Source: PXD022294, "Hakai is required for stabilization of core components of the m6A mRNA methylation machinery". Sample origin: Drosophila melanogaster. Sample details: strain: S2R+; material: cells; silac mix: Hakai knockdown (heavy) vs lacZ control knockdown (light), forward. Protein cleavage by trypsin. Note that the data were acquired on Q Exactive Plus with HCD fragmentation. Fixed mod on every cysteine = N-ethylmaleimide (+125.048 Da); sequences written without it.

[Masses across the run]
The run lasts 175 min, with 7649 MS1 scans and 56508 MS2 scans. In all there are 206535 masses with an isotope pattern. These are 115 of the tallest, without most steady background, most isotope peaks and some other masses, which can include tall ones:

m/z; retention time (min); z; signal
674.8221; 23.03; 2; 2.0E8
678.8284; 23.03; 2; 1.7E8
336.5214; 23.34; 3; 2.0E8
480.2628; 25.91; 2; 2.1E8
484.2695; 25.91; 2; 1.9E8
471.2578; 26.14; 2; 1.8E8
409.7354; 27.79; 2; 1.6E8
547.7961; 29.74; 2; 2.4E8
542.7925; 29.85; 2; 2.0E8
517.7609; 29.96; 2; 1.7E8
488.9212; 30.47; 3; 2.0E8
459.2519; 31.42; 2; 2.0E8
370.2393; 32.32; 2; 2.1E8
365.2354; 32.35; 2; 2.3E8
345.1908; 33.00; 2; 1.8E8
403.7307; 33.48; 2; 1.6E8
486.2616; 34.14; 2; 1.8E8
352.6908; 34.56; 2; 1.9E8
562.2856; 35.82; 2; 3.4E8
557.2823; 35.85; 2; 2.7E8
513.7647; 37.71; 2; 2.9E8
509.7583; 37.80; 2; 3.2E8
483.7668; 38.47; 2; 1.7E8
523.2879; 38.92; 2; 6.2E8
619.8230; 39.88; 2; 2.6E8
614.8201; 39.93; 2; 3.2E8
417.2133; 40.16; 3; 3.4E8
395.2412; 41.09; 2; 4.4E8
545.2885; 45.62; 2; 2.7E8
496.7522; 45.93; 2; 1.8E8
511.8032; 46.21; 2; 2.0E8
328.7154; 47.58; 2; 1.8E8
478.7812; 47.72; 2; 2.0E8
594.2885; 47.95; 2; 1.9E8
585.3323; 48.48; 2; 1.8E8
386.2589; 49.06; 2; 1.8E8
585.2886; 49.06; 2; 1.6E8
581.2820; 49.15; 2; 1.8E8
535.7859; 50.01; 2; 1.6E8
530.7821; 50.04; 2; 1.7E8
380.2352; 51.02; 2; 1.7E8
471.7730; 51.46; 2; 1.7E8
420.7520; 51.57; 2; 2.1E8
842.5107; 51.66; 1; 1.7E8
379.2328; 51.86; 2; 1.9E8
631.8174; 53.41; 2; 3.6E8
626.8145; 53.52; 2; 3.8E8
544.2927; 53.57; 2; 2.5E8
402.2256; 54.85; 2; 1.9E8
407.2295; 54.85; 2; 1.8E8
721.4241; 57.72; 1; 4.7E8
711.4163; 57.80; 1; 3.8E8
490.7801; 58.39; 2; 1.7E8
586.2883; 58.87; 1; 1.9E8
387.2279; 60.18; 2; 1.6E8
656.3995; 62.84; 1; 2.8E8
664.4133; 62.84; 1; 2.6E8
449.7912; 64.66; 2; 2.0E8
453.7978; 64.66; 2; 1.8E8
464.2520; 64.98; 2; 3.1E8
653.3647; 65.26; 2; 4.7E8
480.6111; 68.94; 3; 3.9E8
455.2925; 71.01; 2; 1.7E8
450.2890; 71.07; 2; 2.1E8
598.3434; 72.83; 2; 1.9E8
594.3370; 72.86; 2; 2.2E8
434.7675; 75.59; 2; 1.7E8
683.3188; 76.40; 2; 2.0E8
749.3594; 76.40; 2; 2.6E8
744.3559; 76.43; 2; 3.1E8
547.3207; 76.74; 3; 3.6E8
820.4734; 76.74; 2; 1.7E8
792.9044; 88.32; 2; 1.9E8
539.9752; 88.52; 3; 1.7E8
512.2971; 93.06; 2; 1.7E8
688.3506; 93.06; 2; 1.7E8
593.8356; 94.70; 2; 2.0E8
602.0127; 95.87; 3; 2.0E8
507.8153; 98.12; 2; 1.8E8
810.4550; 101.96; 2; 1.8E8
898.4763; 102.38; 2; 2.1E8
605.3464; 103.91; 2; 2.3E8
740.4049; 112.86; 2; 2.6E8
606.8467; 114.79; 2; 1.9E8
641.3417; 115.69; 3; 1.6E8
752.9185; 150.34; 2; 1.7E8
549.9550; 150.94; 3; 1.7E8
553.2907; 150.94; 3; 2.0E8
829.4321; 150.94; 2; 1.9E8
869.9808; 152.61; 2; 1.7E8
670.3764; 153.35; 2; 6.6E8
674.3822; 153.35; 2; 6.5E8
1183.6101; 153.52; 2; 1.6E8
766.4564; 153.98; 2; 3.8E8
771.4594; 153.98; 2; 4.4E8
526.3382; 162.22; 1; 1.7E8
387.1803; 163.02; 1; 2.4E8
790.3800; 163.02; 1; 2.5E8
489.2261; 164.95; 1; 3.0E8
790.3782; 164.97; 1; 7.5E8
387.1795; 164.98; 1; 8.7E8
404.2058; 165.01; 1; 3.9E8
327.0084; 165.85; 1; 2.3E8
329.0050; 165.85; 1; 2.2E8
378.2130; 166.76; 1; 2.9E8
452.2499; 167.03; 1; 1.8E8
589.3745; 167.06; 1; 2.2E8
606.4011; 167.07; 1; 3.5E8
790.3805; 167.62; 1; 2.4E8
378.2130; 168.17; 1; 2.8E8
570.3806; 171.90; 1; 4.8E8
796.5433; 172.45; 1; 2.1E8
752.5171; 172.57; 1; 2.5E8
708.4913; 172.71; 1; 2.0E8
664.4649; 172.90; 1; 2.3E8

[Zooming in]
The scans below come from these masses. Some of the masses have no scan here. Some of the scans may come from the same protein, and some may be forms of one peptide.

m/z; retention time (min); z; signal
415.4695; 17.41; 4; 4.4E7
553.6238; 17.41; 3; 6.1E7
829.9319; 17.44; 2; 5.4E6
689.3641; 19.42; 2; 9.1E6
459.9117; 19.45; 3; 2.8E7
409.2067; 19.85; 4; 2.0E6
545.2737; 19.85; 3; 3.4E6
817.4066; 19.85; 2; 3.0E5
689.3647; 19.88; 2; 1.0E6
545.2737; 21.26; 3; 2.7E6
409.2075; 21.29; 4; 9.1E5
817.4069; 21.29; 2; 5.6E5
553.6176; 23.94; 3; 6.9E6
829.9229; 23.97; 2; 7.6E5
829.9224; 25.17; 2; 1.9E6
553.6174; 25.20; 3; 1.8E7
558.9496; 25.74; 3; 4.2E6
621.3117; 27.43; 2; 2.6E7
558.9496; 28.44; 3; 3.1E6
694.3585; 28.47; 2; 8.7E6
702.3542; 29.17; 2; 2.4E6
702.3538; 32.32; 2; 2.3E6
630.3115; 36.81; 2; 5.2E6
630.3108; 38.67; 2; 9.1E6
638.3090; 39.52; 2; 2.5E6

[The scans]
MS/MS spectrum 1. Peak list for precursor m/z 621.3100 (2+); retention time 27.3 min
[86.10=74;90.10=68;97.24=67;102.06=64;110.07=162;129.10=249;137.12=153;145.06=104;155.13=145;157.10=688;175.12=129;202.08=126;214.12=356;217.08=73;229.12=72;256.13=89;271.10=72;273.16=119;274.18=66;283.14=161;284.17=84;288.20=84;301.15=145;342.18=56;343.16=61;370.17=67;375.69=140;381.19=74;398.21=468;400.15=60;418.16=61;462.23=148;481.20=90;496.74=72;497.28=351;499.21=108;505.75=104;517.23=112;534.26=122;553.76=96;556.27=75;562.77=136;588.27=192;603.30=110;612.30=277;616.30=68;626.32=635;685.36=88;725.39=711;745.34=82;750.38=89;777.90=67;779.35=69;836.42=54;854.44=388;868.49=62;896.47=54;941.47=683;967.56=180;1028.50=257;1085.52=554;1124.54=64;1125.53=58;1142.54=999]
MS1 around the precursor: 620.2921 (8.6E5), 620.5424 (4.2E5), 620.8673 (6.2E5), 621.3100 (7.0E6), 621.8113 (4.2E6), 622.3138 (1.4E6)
Peptide candidates:
* VGGSSEVEVNEK(+8.01) (very high)
From: Heat shock protein 60A (Hsp60A, O02649)
Interpreted peaks: Imm-E at 102.06; a2 at 129.10; y1-H2O at 137.12; internal GS at 145.06; y1 at 155.13; b2 at 157.10; internal GGS at 202.08; b3 at 214.12; internal SE at 217.08; internal EV at 229.12; a4 at 273.16; b4-H2O at 283.14; y2 at 284.17; b4 at 301.15; internal EVN at 343.16; b5-H2O at 370.17; y3-NH3 at 381.19; y3 at 398.21; y8-H2O++ at 462.23; y4 at 497.28; b6-H2O at 499.21; y9-H2O++ at 505.75; b6 at 517.23; y10-H2O++ at 534.26; y11-H2O++ at 562.77; p-H2O++ at 612.30; b7 at 616.30; y5 at 626.32; y6 at 725.39; b8 at 745.34; y7-H2O at 836.42; y7 at 854.44; y8 at 941.47; y9 at 1028.50; y10 at 1085.52; y11-H2O at 1124.54; y11 at 1142.54

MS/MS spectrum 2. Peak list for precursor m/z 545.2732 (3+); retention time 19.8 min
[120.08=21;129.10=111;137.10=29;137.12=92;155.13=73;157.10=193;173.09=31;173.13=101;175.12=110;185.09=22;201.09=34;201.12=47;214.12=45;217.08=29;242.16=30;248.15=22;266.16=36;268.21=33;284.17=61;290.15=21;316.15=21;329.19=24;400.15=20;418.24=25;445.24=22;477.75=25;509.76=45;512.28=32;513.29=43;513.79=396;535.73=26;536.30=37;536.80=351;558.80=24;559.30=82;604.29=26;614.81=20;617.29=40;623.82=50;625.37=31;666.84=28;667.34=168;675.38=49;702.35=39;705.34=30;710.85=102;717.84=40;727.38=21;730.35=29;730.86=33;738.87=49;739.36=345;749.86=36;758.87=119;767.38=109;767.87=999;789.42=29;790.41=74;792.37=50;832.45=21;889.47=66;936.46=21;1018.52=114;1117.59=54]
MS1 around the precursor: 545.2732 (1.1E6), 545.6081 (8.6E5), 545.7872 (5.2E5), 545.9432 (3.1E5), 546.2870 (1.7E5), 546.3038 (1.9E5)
Compared with scan 1, this peptide measures about 392.19 Da heavier. Shared peaks include that scan's b2 and b3. Shifted by that mass: scan 1's y3 to 790.41 (y6 here), y4 to 889.47 (y7 here), y5 to 1018.52 (y8 here), y6 to 1117.59 (y9 here).
Peptide candidates:
* VGGSSEVEVN(+0.98)EKKDR (very high)
From: Heat shock protein 60A (Hsp60A, O02649)
Interpreted peaks: a2 at 129.10; b2 at 157.10; y1 at 175.12; b3 at 214.12; internal SE at 217.08; y2 at 290.15; internal SEV at 316.15; y5-H2O++ at 329.19; y3 at 418.24; y7++ at 445.24; y8++ at 509.76; y9++ at 559.30; y10-H2O++ at 614.81; y10++ at 623.82; y11++ at 667.34; y5 at 675.38; y12++ at 710.85; b14++ at 730.35; b14++ isotope at 730.86; y13++ at 739.36; y14-H2O++ at 758.87; y14++ at 767.87; y6 at 790.41; y7 at 889.47; y8 at 1018.52; y9 at 1117.59

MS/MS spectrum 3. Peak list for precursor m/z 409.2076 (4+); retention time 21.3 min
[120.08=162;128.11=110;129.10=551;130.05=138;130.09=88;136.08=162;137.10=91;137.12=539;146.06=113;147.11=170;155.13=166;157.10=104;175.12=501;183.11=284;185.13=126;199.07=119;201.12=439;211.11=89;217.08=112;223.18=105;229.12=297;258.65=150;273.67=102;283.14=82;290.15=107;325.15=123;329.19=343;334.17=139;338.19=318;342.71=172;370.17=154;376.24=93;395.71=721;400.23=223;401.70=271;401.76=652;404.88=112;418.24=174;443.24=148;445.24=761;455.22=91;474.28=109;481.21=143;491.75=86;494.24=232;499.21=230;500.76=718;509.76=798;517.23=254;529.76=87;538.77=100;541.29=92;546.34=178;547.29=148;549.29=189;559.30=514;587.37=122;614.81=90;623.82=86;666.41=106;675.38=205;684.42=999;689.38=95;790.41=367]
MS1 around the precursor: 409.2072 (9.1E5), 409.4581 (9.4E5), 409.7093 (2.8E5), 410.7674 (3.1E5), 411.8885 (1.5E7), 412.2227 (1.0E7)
Same neutral mass as scan 2, in a different charge state, but 2 min later. Shared peaks include that scan's y2, y3, y5, y6, y7++, y8++, y9++ and y10++.
Peptide candidates:
* VGGSSEVEVN(+0.98)EKKDR (very high)
From: Heat shock protein 60A (Hsp60A, O02649)
Interpreted peaks: a2 at 129.10; b2 at 157.10; y1 at 175.12; internal SE-H2O at 199.07; internal EV-CO at 201.12; internal EV-H2O at 211.11; internal SE at 217.08; internal EV at 229.12; y4++ at 273.67; b4-H2O at 283.14; y2 at 290.15; y5-H2O++ at 329.19; y5++ at 338.19; b5-H2O at 370.17; y6++ at 395.71; y3-H2O at 400.23; y3 at 418.24; y7++ at 445.24; b6-H2O at 499.21; y8-H2O++ at 500.76; y8++ at 509.76; b6 at 517.23; y4 at 546.34; y9++ at 559.30; y10-H2O++ at 614.81; y10++ at 623.82; y5 at 675.38; y6 at 790.41

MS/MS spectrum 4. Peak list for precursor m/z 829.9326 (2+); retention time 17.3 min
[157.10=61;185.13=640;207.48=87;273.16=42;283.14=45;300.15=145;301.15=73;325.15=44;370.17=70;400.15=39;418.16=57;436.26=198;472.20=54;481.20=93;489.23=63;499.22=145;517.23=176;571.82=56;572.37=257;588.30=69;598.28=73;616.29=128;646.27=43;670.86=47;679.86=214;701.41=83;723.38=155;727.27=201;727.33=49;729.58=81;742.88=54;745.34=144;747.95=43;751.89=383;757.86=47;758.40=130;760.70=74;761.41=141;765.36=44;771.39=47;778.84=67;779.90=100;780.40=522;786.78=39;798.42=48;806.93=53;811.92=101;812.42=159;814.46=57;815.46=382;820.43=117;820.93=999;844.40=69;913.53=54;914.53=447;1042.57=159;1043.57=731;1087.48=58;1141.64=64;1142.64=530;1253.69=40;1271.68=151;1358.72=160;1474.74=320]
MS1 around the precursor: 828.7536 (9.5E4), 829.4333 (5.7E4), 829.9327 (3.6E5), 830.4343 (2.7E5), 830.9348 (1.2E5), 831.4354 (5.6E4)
Compared with scan 1, this peptide measures about 417.25 Da heavier. The peaks in common include scan 1's b2, b4, b6, b7 and b8. Moved by the same mass: scan 1's y1 to 572.37 (y4 here), y2 to 701.41 (y5 here), y3 to 815.46 (y6 here), y4 to 914.53 (y7 here), y5 to 1043.57 (y8 here).
Peptide candidates:
* VGGSSEVEVNEK(+8.01)K(+8.01)DR(+10.01) (very high)
From: Heat shock protein 60A (Hsp60A, O02649)
Interpreted peaks: b2 at 157.10; y1 at 185.13; a4 at 273.16; b4-H2O at 283.14; y2 at 300.15; b4 at 301.15; b5-H2O at 370.17; y3 at 436.26; internal EVNE at 472.20; a6 at 489.23; b6-H2O at 499.22; b6 at 517.23; y9++ at 571.82; y4 at 572.37; a7 at 588.30; b7-H2O at 598.28; b7 at 616.29; y11-H2O++ at 670.86; y11++ at 679.86; y5 at 701.41; y12++ at 723.38; b8-H2O at 727.33; y13-H2O++ at 742.88; b8 at 745.34; y13++ at 751.89; y14-H2O++ at 771.39; y14++ at 780.40; y6 at 815.46; p-H2O++ at 820.93; b9 at 844.40; y7 at 914.53; y8 at 1043.57; b11 at 1087.48; y9 at 1142.64; y10 at 1271.68; y11 at 1358.72; b14 at 1474.74

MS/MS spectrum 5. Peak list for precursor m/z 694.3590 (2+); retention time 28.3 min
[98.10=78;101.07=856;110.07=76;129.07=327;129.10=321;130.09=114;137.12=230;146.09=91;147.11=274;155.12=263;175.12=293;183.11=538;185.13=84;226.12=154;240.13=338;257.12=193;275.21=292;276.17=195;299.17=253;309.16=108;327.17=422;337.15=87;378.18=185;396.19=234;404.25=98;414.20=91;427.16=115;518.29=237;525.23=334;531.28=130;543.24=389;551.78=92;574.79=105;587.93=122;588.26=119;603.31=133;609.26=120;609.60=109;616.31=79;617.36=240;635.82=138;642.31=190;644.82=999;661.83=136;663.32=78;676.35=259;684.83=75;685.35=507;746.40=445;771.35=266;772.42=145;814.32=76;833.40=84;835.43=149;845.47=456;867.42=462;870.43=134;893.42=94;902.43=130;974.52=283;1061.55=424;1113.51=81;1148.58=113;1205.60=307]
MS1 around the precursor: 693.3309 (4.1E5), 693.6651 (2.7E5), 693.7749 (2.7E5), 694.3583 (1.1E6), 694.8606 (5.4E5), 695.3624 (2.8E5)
Peptide candidates:
* (+26.02)-VGGSSEVEVNEKK (moderate)
From: Heat shock protein 60A (Hsp60A, O02649), if the peptide is right
Interpreted peaks: a1 at 98.10; y1-H2O at 129.10; y1-NH3 at 130.09; y1 at 147.11; a2 at 155.12; b2 at 183.11; b3 at 240.13; y2 at 275.21; a4 at 299.17; b4-H2O at 309.16; b4 at 327.17; b5-H2O at 396.19; y3 at 404.25; b5 at 414.20; y4 at 518.29; b6-H2O at 525.23; y9++ at 531.28; b6 at 543.24; y10++ at 574.79; y11++ at 603.31; y5 at 617.36; b7 at 642.31; p-H2O++ at 685.35; y6 at 746.40; b8 at 771.35; y7 at 845.47; b9 at 870.43; y8 at 974.52; y9 at 1061.55; b11 at 1113.51; y10 at 1148.58; y11 at 1205.60

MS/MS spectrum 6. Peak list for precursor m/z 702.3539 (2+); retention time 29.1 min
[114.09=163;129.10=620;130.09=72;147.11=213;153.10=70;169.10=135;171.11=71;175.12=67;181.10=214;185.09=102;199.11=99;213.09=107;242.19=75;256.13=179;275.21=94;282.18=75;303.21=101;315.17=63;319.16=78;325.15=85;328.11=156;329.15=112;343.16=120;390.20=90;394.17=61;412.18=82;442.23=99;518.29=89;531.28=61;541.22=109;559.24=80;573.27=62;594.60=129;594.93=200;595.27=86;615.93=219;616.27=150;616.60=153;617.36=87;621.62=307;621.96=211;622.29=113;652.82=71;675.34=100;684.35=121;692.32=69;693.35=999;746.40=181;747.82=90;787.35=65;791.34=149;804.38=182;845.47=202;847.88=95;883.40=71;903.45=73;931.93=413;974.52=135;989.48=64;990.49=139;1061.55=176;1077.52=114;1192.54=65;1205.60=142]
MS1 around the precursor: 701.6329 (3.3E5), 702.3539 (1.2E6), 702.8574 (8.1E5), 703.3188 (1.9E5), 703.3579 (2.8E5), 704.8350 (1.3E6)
Peptide candidates:
* (+42.01)-VGGSSEVEVNEKK (moderate)
From: Heat shock protein 60A (Hsp60A, O02649), if the peptide is right
Interpreted peaks: a1 at 114.09; y1-H2O at 129.10; y1-NH3 at 130.09; y1 at 147.11; a2 at 171.11; b2-H2O at 181.10; b2 at 199.11; b3 at 256.13; y2 at 275.21; a4 at 315.17; b4-H2O at 325.15; b4 at 343.16; b5-H2O at 412.18; internal VEVN at 442.23; y4 at 518.29; y9++ at 531.28; b6-H2O at 541.22; b6 at 559.24; y5 at 617.36; p-H2O++ at 693.35; y6 at 746.40; b8 at 787.35; y7 at 845.47; y8 at 974.52; y9 at 1061.55; y11 at 1205.60

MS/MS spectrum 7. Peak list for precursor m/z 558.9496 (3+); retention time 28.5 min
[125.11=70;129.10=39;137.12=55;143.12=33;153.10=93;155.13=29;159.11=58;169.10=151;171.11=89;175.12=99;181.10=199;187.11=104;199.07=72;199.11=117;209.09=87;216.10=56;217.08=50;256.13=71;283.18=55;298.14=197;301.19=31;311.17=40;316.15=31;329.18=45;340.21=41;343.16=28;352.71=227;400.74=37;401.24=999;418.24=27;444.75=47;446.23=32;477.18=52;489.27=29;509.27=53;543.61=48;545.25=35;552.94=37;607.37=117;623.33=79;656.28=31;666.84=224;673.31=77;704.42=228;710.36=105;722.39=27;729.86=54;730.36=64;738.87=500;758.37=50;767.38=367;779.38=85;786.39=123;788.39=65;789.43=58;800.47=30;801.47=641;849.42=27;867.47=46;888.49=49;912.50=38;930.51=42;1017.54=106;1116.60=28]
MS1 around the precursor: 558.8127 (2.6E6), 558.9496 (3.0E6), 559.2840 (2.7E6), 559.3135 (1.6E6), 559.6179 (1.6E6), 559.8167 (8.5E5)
Peptide candidates:
* (+42.01)-VGGSSEVEVNEKKDR (moderate)
From: Heat shock protein 60A (Hsp60A, O02649), if the peptide is right
Interpreted peaks: a2 at 171.11; y1 at 175.12; b2-H2O at 181.10; b2 at 199.11; b3 at 256.13; internal SEV-H2O at 298.14; internal SEV at 316.15; b4 at 343.16; y3 at 418.24; y7++ at 444.75; y8++ at 509.27; p-H2O+++ at 552.94; y10++ at 623.33; y11++ at 666.84; y12++ at 710.36; y13-H2O++ at 729.86; y13-H2O++ isotope at 730.36; y13++ at 738.87; y14-H2O++ at 758.37; y14++ at 767.38; y6 at 789.43; y7 at 888.49; y8 at 1017.54; y9 at 1116.60

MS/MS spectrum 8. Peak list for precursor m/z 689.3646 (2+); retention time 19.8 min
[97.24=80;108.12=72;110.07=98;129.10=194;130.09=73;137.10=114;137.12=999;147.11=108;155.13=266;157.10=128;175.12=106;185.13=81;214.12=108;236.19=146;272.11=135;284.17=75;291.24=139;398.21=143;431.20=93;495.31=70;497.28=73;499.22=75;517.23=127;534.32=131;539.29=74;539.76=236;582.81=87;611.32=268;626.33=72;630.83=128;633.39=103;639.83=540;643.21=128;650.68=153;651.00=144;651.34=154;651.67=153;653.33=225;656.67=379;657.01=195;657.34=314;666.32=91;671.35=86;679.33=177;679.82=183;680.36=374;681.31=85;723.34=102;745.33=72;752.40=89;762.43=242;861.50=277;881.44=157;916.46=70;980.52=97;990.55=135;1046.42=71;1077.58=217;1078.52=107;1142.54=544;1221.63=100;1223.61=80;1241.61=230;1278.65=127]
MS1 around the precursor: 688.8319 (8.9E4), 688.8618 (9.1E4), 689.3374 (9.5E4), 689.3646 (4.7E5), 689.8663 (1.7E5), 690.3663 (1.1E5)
Against scan 1, this peptide measures about 136.11 Da heavier. Shared peaks include scan 1's b2, b3, b6, b8 and y1. Shifted by that mass: that scan's y3 to 534.32 (y4 here), y4 to 633.39 (y5 here), y5 to 762.43 (y6 here), y6 to 861.50 (y7 here), y7 to 990.55 (y8 here).
Peptide candidates:
* VGGSSEVEVNEK(+8.01)K(+8.01) (very high)
From: Heat shock protein 60A (Hsp60A, O02649)
Interpreted peaks: a2 at 129.10; y1-H2O at 137.12; y1 at 155.13; b2 at 157.10; b3 at 214.12; y2 at 291.24; b6-H2O at 499.22; b6 at 517.23; y4 at 534.32; y9++ at 539.29; y10++ at 582.81; y11++ at 611.32; y12-H2O++ at 630.83; y5 at 633.39; y12++ at 639.83; p-H2O++ at 680.36; b8 at 745.33; y6 at 762.43; y7 at 861.50; y8 at 990.55; y9 at 1077.58; y11 at 1221.63; b12 at 1223.61; y12 at 1278.65

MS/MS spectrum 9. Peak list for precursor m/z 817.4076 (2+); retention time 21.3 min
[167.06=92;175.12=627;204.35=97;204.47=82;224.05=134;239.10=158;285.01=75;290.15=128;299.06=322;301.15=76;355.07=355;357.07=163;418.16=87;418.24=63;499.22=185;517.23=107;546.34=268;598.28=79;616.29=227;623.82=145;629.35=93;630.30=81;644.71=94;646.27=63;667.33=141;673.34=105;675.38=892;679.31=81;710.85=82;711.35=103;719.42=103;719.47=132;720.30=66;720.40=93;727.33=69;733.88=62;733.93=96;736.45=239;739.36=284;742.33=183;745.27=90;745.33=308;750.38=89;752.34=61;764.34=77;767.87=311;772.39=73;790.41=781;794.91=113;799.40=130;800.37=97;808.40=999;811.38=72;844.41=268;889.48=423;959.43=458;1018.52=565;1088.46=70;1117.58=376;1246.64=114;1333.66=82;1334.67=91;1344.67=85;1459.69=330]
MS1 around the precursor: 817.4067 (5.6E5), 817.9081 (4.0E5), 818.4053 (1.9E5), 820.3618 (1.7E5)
The same neutral mass as scan 3, in a different charge state and at about the same time. The peaks in common include scan 3's b6, y1, y2, y3, y4, y5, y6 and y10++.
Peptide candidates:
* VGGSSEVEVN(+0.98)EKKDR (very high)
From: Heat shock protein 60A (Hsp60A, O02649)
Interpreted peaks: y1 at 175.12; y2 at 290.15; b4 at 301.15; y3 at 418.24; b6-H2O at 499.22; b6 at 517.23; y4 at 546.34; b7-H2O at 598.28; b7 at 616.29; y10++ at 623.82; y11++ at 667.33; y5 at 675.38; y12++ at 710.85; y12++ isotope at 711.35; b8-H2O at 727.33; y13++ at 739.36; b8 at 745.33; y14++ at 767.87; y6-H2O at 772.39; y6 at 790.41; p-H2O++ at 808.40; b9 at 844.41; y7 at 889.48; b10 at 959.43; y8 at 1018.52; y9 at 1117.58; y10 at 1246.64; y11 at 1333.66; y11 isotope at 1334.67; b13 at 1344.67; b14 at 1459.69

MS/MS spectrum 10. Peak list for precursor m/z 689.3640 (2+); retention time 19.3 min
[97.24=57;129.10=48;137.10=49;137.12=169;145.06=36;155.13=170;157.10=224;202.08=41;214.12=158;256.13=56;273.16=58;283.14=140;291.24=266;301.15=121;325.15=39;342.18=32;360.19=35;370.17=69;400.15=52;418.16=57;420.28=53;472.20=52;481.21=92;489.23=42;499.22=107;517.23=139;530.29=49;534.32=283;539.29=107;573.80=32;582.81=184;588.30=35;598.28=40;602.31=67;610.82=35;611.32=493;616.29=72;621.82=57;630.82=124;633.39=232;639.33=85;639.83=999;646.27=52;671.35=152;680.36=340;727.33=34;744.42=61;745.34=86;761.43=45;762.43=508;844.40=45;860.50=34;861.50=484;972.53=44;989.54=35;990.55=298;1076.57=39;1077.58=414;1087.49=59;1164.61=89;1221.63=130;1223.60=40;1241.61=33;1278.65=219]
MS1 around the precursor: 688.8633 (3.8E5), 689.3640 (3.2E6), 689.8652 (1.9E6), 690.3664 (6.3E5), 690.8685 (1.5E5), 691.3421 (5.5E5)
Same precursor as scan 8 and at about the same time. Shared peaks include that scan's y8, y9, y9++, y10++, y11, y11++, y12 and y12++.
Peptide candidates:
* VGGSSEVEVNEK(+8.01)K(+8.01) (very high)
From: Heat shock protein 60A (Hsp60A, O02649)
Interpreted peaks: a2 at 129.10; y1-H2O at 137.12; internal GS at 145.06; y1 at 155.13; b2 at 157.10; internal GGS at 202.08; b3 at 214.12; a4 at 273.16; b4-H2O at 283.14; y2 at 291.24; b4 at 301.15; b5-H2O at 370.17; y3 at 420.28; internal EVNE at 472.20; a6 at 489.23; b6-H2O at 499.22; b6 at 517.23; y9-H2O++ at 530.29; y4 at 534.32; y9++ at 539.29; y10-H2O++ at 573.80; y10++ at 582.81; a7 at 588.30; b7-H2O at 598.28; y11-H2O++ at 602.31; y11++ at 611.32; b7 at 616.29; y12-H2O++ at 630.82; y5 at 633.39; y12++ at 639.83; p-H2O++ at 680.36; b8-H2O at 727.33; y6-H2O at 744.42; b8 at 745.34; y6 at 762.43; b9 at 844.40; y7 at 861.50; y8-H2O at 972.53; y8 at 990.55; y9 at 1077.58; b11 at 1087.49; y10 at 1164.61; y11 at 1221.63; b12 at 1223.60; y12 at 1278.65

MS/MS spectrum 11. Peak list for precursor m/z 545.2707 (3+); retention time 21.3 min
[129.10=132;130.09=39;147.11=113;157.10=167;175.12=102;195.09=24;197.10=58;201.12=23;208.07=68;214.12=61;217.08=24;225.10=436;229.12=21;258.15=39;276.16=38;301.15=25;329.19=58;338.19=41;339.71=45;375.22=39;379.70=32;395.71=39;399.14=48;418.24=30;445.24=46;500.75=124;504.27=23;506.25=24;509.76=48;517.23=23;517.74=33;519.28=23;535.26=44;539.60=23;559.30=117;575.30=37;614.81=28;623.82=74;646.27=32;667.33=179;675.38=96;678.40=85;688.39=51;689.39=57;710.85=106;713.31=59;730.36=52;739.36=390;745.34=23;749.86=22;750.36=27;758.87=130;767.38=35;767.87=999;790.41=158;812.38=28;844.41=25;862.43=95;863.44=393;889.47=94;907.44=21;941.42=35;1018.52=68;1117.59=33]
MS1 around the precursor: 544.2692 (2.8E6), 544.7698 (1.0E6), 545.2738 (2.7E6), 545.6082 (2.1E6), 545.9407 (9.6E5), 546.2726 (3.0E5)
The same precursor as scan 2. The peaks in common include that scan's y8++, y9, y9++, y10++, y11++, y12++, y13++ and y14++.
Peptide candidates:
* VGGSSEVEVN(+0.98)EKKDR (high)
From: Heat shock protein 60A (Hsp60A, O02649)
Interpreted peaks: a2 at 129.10; b2 at 157.10; y1 at 175.12; internal EV-CO at 201.12; b3 at 214.12; internal SE at 217.08; internal EV at 229.12; internal EK at 258.15; b4 at 301.15; y5-H2O++ at 329.19; y5++ at 338.19; y6++ at 395.71; y3 at 418.24; y7++ at 445.24; y8-H2O++ at 500.75; y8++ at 509.76; b6 at 517.23; p-NH3+++ at 539.60; y9++ at 559.30; y10-H2O++ at 614.81; y10++ at 623.82; y11++ at 667.33; y5 at 675.38; y12++ at 710.85; y13++ at 739.36; b8 at 745.34; y14-H2O++ at 758.87; y14++ at 767.87; y6 at 790.41; b9 at 844.41; y7 at 889.47; b10-H2O at 941.42; y8 at 1018.52; y9 at 1117.59

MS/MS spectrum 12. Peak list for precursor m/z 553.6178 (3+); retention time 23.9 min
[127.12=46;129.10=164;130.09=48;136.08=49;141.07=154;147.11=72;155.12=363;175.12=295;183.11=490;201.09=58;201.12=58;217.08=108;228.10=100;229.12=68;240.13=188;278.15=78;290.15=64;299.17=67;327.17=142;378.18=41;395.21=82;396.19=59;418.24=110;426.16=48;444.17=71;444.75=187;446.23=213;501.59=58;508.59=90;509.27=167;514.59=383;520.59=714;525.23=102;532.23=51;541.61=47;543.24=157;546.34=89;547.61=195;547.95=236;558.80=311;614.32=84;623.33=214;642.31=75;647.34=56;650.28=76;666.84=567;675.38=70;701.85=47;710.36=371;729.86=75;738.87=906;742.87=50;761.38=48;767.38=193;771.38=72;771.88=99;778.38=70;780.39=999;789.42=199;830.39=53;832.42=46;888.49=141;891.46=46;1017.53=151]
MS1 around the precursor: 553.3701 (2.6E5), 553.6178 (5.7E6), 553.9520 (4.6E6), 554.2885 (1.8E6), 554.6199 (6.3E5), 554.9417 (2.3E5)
Relative to scan 3, this peptide measures about 25.03 Da heavier. Recurring here: that scan's y1, y2, y3, y4 and y5.
Peptide candidates:
* (+26.02)-VGGSSEVEVNEKKDR (high)
From: Heat shock protein 60A (Hsp60A, O02649)
Interpreted peaks: a2 at 155.12; y1 at 175.12; b2 at 183.11; internal EV-CO at 201.12; internal SE at 217.08; internal EV at 229.12; b3 at 240.13; y2 at 290.15; a4 at 299.17; b4 at 327.17; y6++ at 395.21; b5-H2O at 396.19; y3 at 418.24; y7++ at 444.75; y8++ at 509.27; b6-H2O at 525.23; b6 at 543.24; y4 at 546.34; p-H2O+++ at 547.61; p-NH3+++ at 547.95; y9++ at 558.80; y10-H2O++ at 614.32; y10++ at 623.33; b7 at 642.31; y11++ at 666.84; y5 at 675.38; y12-NH3++ at 701.85; y12++ at 710.36; y13-H2O++ at 729.86; y13++ at 738.87; b14++ at 742.87; y14++ at 767.38; y6 at 789.42; y7 at 888.49; y8 at 1017.53

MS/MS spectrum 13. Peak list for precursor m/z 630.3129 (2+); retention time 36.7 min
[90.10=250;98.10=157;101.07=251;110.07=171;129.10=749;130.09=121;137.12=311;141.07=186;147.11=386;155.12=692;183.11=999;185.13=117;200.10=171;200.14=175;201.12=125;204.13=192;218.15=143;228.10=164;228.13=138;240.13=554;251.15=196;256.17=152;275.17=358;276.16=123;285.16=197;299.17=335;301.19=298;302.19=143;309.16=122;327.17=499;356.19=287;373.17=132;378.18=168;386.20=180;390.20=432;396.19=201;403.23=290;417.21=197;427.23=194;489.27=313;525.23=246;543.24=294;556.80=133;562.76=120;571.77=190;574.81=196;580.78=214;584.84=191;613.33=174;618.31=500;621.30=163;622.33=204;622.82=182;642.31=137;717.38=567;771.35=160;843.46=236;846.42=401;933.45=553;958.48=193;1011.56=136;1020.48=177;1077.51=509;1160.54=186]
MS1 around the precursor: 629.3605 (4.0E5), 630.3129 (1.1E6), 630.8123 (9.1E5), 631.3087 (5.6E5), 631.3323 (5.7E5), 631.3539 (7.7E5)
Peptide candidates: no confident match

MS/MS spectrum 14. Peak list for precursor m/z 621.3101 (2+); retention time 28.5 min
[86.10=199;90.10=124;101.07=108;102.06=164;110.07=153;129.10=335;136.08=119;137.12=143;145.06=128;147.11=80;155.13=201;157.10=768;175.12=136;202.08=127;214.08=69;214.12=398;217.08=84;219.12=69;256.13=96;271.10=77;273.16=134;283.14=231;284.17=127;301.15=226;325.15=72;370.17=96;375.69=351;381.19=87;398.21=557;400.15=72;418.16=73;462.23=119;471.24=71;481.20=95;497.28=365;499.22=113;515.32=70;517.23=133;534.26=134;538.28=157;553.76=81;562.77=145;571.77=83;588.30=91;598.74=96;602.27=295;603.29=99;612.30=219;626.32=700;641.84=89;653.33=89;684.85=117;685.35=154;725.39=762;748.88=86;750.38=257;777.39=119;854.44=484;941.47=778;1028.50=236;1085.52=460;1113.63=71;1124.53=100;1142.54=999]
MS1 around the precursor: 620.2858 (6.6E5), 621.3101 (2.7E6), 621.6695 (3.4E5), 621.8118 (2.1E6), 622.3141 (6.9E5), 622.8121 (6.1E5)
The same precursor as scan 1. The peaks in common include scan 1's y4, y5, y6, y7, y8, y9, y10 and y11.
Peptide candidates:
* VGGSSEVEVNEK(+8.01) (very high)
From: Heat shock protein 60A (Hsp60A, O02649)
Interpreted peaks: Imm-E at 102.06; a2 at 129.10; y1-H2O at 137.12; internal GS at 145.06; y1 at 155.13; b2 at 157.10; internal GGS at 202.08; b3 at 214.12; internal SE at 217.08; a4 at 273.16; b4-H2O at 283.14; y2 at 284.17; b4 at 301.15; b5-H2O at 370.17; y3-NH3 at 381.19; y3 at 398.21; y8-H2O++ at 462.23; y8++ at 471.24; y4 at 497.28; b6-H2O at 499.22; b6 at 517.23; y10-H2O++ at 534.26; y11-H2O++ at 562.77; y11++ at 571.77; p-H2O++ at 612.30; y5 at 626.32; y6 at 725.39; y7 at 854.44; y8 at 941.47; y9 at 1028.50; y10 at 1085.52; y11-H2O at 1124.53; y11 at 1142.54

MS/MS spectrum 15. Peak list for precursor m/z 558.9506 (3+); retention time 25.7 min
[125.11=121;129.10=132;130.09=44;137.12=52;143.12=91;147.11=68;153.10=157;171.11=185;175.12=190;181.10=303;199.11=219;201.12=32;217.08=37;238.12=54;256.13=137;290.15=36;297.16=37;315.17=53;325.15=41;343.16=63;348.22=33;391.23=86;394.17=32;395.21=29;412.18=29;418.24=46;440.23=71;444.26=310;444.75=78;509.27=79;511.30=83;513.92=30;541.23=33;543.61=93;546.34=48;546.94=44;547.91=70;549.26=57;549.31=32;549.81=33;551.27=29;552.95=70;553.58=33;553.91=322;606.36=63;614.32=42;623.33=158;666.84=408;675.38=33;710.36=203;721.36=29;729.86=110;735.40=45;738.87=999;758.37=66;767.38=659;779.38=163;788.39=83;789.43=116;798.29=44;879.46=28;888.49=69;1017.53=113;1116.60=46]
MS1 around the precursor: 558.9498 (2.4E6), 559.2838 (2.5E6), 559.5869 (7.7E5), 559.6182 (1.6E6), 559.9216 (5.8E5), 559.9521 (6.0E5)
Relative to scan 12, the neutral mass is about 16.00 Da heavier. The peaks in common include scan 12's y7++, y8, y8++, y10++, y11++, y12++, y13++ and y14++. Moved by the same mass: scan 12's b2 to 199.11, b3 to 256.13, b4 to 343.16.
Peptide candidates:
* (+42.01)-VGGSSEVEVNEKKDR (high)
From: Heat shock protein 60A (Hsp60A, O02649)
Interpreted peaks: a2 at 171.11; y1 at 175.12; b2-H2O at 181.10; b2 at 199.11; internal SE at 217.08; b3-H2O at 238.12; b3 at 256.13; y2 at 290.15; a4 at 315.17; b4-H2O at 325.15; b4 at 343.16; y6++ at 395.21; b5-H2O at 412.18; y3 at 418.24; y7++ at 444.75; y8++ at 509.27; b6-H2O at 541.23; y4 at 546.34; p-H2O+++ at 552.95; y10-H2O++ at 614.32; y10++ at 623.33; y11++ at 666.84; y5 at 675.38; y12++ at 710.36; y13-H2O++ at 729.86; y13++ at 738.87; y14-H2O++ at 758.37; y14++ at 767.38; y6 at 789.43; y7 at 888.49; y8 at 1017.53; y9 at 1116.60

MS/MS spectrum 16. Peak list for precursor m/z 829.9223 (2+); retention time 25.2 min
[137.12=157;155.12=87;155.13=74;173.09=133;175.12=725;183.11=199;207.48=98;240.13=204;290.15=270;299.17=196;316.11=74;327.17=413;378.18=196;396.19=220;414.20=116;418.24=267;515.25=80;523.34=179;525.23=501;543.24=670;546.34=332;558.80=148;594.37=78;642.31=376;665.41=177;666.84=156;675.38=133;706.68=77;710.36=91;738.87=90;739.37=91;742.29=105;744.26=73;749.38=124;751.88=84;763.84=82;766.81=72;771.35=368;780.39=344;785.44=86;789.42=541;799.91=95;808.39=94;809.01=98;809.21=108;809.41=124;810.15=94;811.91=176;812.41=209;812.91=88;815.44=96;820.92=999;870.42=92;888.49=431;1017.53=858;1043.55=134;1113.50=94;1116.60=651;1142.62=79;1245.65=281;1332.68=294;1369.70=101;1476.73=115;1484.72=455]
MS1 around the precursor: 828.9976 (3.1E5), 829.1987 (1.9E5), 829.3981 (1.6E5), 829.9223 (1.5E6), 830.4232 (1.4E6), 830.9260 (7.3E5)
The same neutral mass as scan 12, at another charge. The peaks in common include that scan's y5, y6, y7, y8, y9++, y11++, y12++ and y13++.
Peptide candidates:
* (+26.02)-VGGSSEVEVNEKKDR (high)
From: Heat shock protein 60A (Hsp60A, O02649)
Interpreted peaks: a2 at 155.12; y1 at 175.12; b2 at 183.11; b3 at 240.13; y2 at 290.15; a4 at 299.17; b4 at 327.17; b5-H2O at 396.19; b5 at 414.20; y3 at 418.24; a6 at 515.25; b6-H2O at 525.23; b6 at 543.24; y4 at 546.34; y9++ at 558.80; b7 at 642.31; y11++ at 666.84; y5 at 675.38; y12++ at 710.36; y13++ at 738.87; y13++ isotope at 739.37; b8 at 771.35; y6 at 789.42; p-H2O++ at 820.92; b9 at 870.42; y7 at 888.49; y8 at 1017.53; b11 at 1113.50; y9 at 1116.60; y10 at 1245.65; y11 at 1332.68; b13 at 1369.70; y13 at 1476.73; b14 at 1484.72

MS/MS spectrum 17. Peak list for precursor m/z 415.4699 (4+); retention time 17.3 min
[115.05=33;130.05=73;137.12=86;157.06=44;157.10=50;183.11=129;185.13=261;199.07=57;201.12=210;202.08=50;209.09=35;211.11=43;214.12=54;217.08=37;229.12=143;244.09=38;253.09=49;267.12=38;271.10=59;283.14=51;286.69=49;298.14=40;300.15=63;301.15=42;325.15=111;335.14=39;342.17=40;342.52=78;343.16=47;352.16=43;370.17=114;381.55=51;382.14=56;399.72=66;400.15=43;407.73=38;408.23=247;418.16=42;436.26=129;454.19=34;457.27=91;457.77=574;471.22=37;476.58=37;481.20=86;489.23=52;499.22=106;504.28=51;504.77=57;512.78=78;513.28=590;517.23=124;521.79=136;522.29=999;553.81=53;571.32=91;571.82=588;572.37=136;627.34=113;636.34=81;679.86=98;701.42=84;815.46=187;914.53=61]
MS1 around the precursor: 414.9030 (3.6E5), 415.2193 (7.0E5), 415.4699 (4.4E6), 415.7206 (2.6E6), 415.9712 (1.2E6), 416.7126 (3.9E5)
Same neutral mass as scan 4, at another charge and at about the same time. The peaks in common include scan 4's y2, y3, y4, y5, y6, y7, y9++ and y11++.
Peptide candidates:
* VGGSSEVEVNEK(+8.01)K(+8.01)DR(+10.01) (very high)
From: Heat shock protein 60A (Hsp60A, O02649)
Interpreted peaks: internal GG at 115.05; b2 at 157.10; y1 at 185.13; internal SE-H2O at 199.07; internal EV-CO at 201.12; internal GGS at 202.08; internal EV-H2O at 211.11; b3 at 214.12; internal SE at 217.08; internal EV at 229.12; internal NE at 244.09; b4-H2O at 283.14; y4++ at 286.69; y2 at 300.15; b4 at 301.15; internal EVN-H2O at 325.15; internal EVN at 343.16; b5-H2O at 370.17; y9+++ at 381.55; y6-NH3++ at 399.72; y6++ at 408.23; y3 at 436.26; y7++ at 457.77; a6 at 489.23; b6-H2O at 499.22; y8-H2O++ at 513.28; b6 at 517.23; y8++ at 522.29; y9++ at 571.82; y4 at 572.37; y10-H2O++ at 627.34; y10++ at 636.34; y11++ at 679.86; y5 at 701.42; y6 at 815.46; y7 at 914.53

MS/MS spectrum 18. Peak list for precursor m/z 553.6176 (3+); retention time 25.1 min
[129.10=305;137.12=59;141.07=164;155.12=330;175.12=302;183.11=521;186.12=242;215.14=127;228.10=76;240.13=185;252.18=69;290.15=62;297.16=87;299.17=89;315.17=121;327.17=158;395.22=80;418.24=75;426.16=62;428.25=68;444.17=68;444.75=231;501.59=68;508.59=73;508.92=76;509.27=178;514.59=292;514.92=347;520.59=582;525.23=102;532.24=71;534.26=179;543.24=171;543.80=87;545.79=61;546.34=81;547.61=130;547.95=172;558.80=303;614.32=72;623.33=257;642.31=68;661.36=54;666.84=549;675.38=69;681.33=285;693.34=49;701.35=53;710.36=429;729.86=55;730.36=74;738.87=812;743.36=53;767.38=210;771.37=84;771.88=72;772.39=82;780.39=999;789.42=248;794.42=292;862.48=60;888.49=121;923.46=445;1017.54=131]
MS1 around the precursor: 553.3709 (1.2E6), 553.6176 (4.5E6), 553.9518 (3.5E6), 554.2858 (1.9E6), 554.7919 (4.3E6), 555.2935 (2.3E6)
Same precursor as scan 12. Recurring here: scan 12's y8, y8++, y9++, y10++, y11++, y12++, y13++ and y14++.
Peptide candidates:
* (+26.02)-VGGSSEVEVNEKKDR (high)
From: Heat shock protein 60A (Hsp60A, O02649)
Interpreted peaks: a2 at 155.12; y1 at 175.12; b2 at 183.11; b3 at 240.13; y2 at 290.15; a4 at 299.17; b4 at 327.17; y6++ at 395.22; y3 at 418.24; y7++ at 444.75; y8++ at 509.27; b6-H2O at 525.23; b6 at 543.24; y4 at 546.34; p-H2O+++ at 547.61; p-NH3+++ at 547.95; y9++ at 558.80; y10-H2O++ at 614.32; y10++ at 623.33; b7 at 642.31; y11++ at 666.84; y5 at 675.38; y12-H2O++ at 701.35; y12++ at 710.36; y13-H2O++ at 729.86; y13-NH3++ at 730.36; y13++ at 738.87; y14++ at 767.38; y6-NH3 at 772.39; y6 at 789.42; y7 at 888.49; y8 at 1017.54

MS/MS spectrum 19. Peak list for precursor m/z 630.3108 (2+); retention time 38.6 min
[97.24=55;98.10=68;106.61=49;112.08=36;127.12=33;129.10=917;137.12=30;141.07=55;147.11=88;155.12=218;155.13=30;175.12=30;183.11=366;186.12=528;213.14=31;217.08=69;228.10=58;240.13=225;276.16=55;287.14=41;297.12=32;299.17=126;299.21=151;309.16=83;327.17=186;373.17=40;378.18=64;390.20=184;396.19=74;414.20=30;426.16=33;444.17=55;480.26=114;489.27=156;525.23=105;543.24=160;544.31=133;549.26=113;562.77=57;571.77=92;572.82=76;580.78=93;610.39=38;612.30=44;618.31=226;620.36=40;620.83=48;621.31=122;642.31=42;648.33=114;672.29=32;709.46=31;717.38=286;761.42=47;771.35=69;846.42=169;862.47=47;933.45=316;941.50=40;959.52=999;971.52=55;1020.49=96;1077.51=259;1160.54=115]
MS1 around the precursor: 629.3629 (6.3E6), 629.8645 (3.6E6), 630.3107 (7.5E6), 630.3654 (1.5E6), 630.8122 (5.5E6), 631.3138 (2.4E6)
Peptide candidates: no peptide assigned

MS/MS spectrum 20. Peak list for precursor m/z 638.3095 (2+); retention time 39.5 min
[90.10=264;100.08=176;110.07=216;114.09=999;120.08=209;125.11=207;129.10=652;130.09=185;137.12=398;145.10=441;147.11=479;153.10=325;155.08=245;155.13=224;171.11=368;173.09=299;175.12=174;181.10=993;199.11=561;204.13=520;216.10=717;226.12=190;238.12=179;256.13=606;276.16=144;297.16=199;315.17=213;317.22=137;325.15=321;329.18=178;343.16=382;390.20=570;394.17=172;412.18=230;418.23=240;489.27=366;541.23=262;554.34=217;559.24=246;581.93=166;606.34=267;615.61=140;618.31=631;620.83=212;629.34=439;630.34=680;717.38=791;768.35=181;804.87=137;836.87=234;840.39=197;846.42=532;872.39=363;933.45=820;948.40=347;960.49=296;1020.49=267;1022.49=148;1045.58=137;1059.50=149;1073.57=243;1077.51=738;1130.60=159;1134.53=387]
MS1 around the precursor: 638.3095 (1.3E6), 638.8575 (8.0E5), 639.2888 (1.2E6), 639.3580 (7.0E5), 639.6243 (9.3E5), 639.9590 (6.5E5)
Compared with scan 15, the neutral mass is about 399.23 Da lighter. Recurring here: that scan's b2, b3 and b4. Moved by the same mass: that scan's y4 to 147.11 (y1 here), y5 to 276.16 (y2 here), y6 to 390.20 (y3 here), y7 to 489.27 (y4 here), y8 to 618.31 (y5 here).
Peptide candidates:
* (+42.01)-VGGSSEVEVNEK (high)
From: Heat shock protein 60A (Hsp60A, O02649)
Interpreted peaks: a1 at 114.09; y1-H2O at 129.10; y1-NH3 at 130.09; y1 at 147.11; a2 at 171.11; b2-H2O at 181.10; b2 at 199.11; b3-H2O at 238.12; b3 at 256.13; y2 at 276.16; a4 at 315.17; b4-H2O at 325.15; b4 at 343.16; y3 at 390.20; b5-H2O at 412.18; y4 at 489.27; b6-H2O at 541.23; b6 at 559.24; y5 at 618.31; y6 at 717.38; y7 at 846.42; y8 at 933.45; y9 at 1020.49; y10-H2O at 1059.50; y10 at 1077.51; y11 at 1134.53

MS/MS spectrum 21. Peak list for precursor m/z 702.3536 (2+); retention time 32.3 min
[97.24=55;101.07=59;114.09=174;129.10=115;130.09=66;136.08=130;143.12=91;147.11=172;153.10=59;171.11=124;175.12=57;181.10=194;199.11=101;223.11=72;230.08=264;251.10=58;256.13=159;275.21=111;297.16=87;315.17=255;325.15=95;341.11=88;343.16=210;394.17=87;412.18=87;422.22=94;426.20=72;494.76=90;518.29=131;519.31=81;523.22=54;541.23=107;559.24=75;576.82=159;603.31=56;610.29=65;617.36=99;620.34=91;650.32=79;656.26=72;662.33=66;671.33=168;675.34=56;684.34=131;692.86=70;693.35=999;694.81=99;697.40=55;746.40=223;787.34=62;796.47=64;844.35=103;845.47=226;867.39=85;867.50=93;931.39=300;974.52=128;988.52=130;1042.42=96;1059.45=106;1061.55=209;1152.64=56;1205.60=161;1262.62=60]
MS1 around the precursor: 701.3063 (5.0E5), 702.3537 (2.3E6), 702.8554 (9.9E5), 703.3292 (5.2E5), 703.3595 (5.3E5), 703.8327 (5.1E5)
Compared with scan 20, this peptide measures about 128.09 Da heavier. The peaks in common include that scan's b2, b3, b4, b6 and y1. Shifted by that mass: scan 20's y3 to 518.29 (y4 here), y4 to 617.36 (y5 here), y5 to 746.40 (y6 here), y6 to 845.47 (y7 here), y7 to 974.52 (y8 here).
Peptide candidates:
* (+42.01)-VGGSSEVEVNEKK (high)
From: Heat shock protein 60A (Hsp60A, O02649)
Interpreted peaks: a1 at 114.09; y1-H2O at 129.10; y1-NH3 at 130.09; y1 at 147.11; a2 at 171.11; b2-H2O at 181.10; b2 at 199.11; b3 at 256.13; y2 at 275.21; a4 at 315.17; b4-H2O at 325.15; b4 at 343.16; b5-H2O at 412.18; y4 at 518.29; b6-H2O at 541.23; b6 at 559.24; y11++ at 603.31; y5 at 617.36; p-H2O++ at 693.35; y6 at 746.40; b8 at 787.34; y7 at 845.47; y8 at 974.52; y9 at 1061.55; y11 at 1205.60; y12 at 1262.62

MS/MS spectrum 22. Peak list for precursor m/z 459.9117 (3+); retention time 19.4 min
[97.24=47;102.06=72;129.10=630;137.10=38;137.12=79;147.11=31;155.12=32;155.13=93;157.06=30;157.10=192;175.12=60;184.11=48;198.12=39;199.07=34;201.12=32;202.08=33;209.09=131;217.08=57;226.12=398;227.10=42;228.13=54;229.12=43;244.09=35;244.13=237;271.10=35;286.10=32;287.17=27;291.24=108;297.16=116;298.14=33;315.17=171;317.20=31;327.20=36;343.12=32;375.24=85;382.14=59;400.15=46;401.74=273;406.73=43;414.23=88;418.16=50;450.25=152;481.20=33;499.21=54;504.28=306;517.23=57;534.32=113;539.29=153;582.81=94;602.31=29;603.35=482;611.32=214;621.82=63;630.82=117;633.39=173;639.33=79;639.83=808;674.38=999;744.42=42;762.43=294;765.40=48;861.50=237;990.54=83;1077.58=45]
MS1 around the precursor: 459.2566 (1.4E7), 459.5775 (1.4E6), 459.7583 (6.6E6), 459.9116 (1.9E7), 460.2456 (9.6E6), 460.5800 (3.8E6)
Same neutral mass as scan 10, at another charge and at about the same time. The peaks in common include that scan's y6, y7, y8, y9, y9++, y10++, y11++ and y12++.
Peptide candidates:
* VGGSSEVEVNEK(+8.01)K(+8.01) (very high)
From: Heat shock protein 60A (Hsp60A, O02649)
Interpreted peaks: Imm-E at 102.06; a2 at 129.10; y1-H2O at 137.12; y1 at 155.13; b2 at 157.10; internal SE-H2O at 199.07; internal EV-CO at 201.12; internal GGS at 202.08; internal SE at 217.08; internal EV at 229.12; internal NE at 244.09; y2 at 291.24; y5++ at 317.20; b6-H2O at 499.21; b6 at 517.23; y4 at 534.32; y9++ at 539.29; y10++ at 582.81; y11-H2O++ at 602.31; y11++ at 611.32; y12-H2O++ at 630.82; y5 at 633.39; y12++ at 639.83; y6-H2O at 744.42; y6 at 762.43; y7 at 861.50; y8 at 990.54; y9 at 1077.58

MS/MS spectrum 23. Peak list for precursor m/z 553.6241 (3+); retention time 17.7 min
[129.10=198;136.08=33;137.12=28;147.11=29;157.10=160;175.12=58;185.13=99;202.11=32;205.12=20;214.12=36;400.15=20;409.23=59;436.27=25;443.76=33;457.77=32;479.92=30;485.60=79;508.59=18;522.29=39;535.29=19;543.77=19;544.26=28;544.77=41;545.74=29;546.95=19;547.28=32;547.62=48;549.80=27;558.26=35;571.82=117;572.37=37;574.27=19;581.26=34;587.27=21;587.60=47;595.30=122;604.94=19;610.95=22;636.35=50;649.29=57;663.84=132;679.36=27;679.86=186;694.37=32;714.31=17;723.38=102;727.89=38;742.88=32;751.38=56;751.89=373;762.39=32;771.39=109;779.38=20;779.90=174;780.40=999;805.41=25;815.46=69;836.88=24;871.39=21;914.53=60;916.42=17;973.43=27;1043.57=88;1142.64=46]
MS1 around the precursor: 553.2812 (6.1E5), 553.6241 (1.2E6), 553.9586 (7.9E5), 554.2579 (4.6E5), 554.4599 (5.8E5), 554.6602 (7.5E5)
The same neutral mass as scan 17, at another charge and at about the same time. Recurring here: scan 17's y4, y6, y7, y7++, y8++, y9++, y10++ and y11++.
Peptide candidates:
* VGGSSEVEVNEK(+8.01)K(+8.01)DR(+10.01) (very high)
From: Heat shock protein 60A (Hsp60A, O02649)
Interpreted peaks: a2 at 129.10; b2 at 157.10; y1 at 185.13; b3 at 214.12; y3 at 436.27; y7++ at 457.77; y8++ at 522.29; p-H2O+++ at 547.62; y9++ at 571.82; y4 at 572.37; y10++ at 636.35; y11++ at 679.86; y12++ at 723.38; y13-H2O++ at 742.88; y13++ at 751.89; y14-H2O++ at 771.39; y14++ at 780.40; y6 at 815.46; y7 at 914.53; y8 at 1043.57; y9 at 1142.64

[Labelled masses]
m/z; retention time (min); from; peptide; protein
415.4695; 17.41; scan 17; VGGSSEVEVNEK(+8.01)K(+8.01)DR(+10.01); Hsp60A
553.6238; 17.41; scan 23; VGGSSEVEVNEK(+8.01)K(+8.01)DR(+10.01); Hsp60A
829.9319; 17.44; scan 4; VGGSSEVEVNEK(+8.01)K(+8.01)DR(+10.01); Hsp60A
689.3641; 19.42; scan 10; VGGSSEVEVNEK(+8.01)K(+8.01); Hsp60A
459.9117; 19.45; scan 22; VGGSSEVEVNEK(+8.01)K(+8.01); Hsp60A
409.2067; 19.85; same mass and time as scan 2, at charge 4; VGGSSEVEVN(+0.98)EKKDR; Hsp60A
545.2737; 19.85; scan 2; VGGSSEVEVN(+0.98)EKKDR; Hsp60A
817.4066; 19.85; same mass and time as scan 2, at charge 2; VGGSSEVEVN(+0.98)EKKDR; Hsp60A
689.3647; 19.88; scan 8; VGGSSEVEVNEK(+8.01)K(+8.01); Hsp60A
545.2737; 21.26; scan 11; VGGSSEVEVN(+0.98)EKKDR; Hsp60A
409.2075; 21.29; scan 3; VGGSSEVEVN(+0.98)EKKDR; Hsp60A
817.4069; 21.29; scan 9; VGGSSEVEVN(+0.98)EKKDR; Hsp60A
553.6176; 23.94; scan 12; (+26.02)-VGGSSEVEVNEKKDR; Hsp60A
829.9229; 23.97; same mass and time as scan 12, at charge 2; (+26.02)-VGGSSEVEVNEKKDR; Hsp60A
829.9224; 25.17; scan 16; (+26.02)-VGGSSEVEVNEKKDR; Hsp60A
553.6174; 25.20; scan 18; (+26.02)-VGGSSEVEVNEKKDR; Hsp60A
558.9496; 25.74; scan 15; (+42.01)-VGGSSEVEVNEKKDR; Hsp60A
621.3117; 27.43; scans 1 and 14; VGGSSEVEVNEK(+8.01); Hsp60A
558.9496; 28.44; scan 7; (+42.01)-VGGSSEVEVNEKKDR (uncertain); Hsp60A, if the peptide is right
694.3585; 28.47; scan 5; (+26.02)-VGGSSEVEVNEKK (uncertain); Hsp60A, if the peptide is right
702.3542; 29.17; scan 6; (+42.01)-VGGSSEVEVNEKK (uncertain); Hsp60A, if the peptide is right
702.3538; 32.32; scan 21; (+42.01)-VGGSSEVEVNEKK; Hsp60A
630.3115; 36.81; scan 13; unassigned; -
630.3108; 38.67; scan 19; unassigned; -
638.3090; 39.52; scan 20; (+42.01)-VGGSSEVEVNEK; Hsp60A

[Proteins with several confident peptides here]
- Scans 1, 2, 3, 4, 8, 9, 10, 11, 12, 14, 15, 16, 17, 18, 20, 21, 22 and 23: 3 peptides of Heat shock protein 60A (Hsp60A, O02649). These scans cover residues 402-416 of its 573 residues. Scans 5, 6 and 7 may belong here too.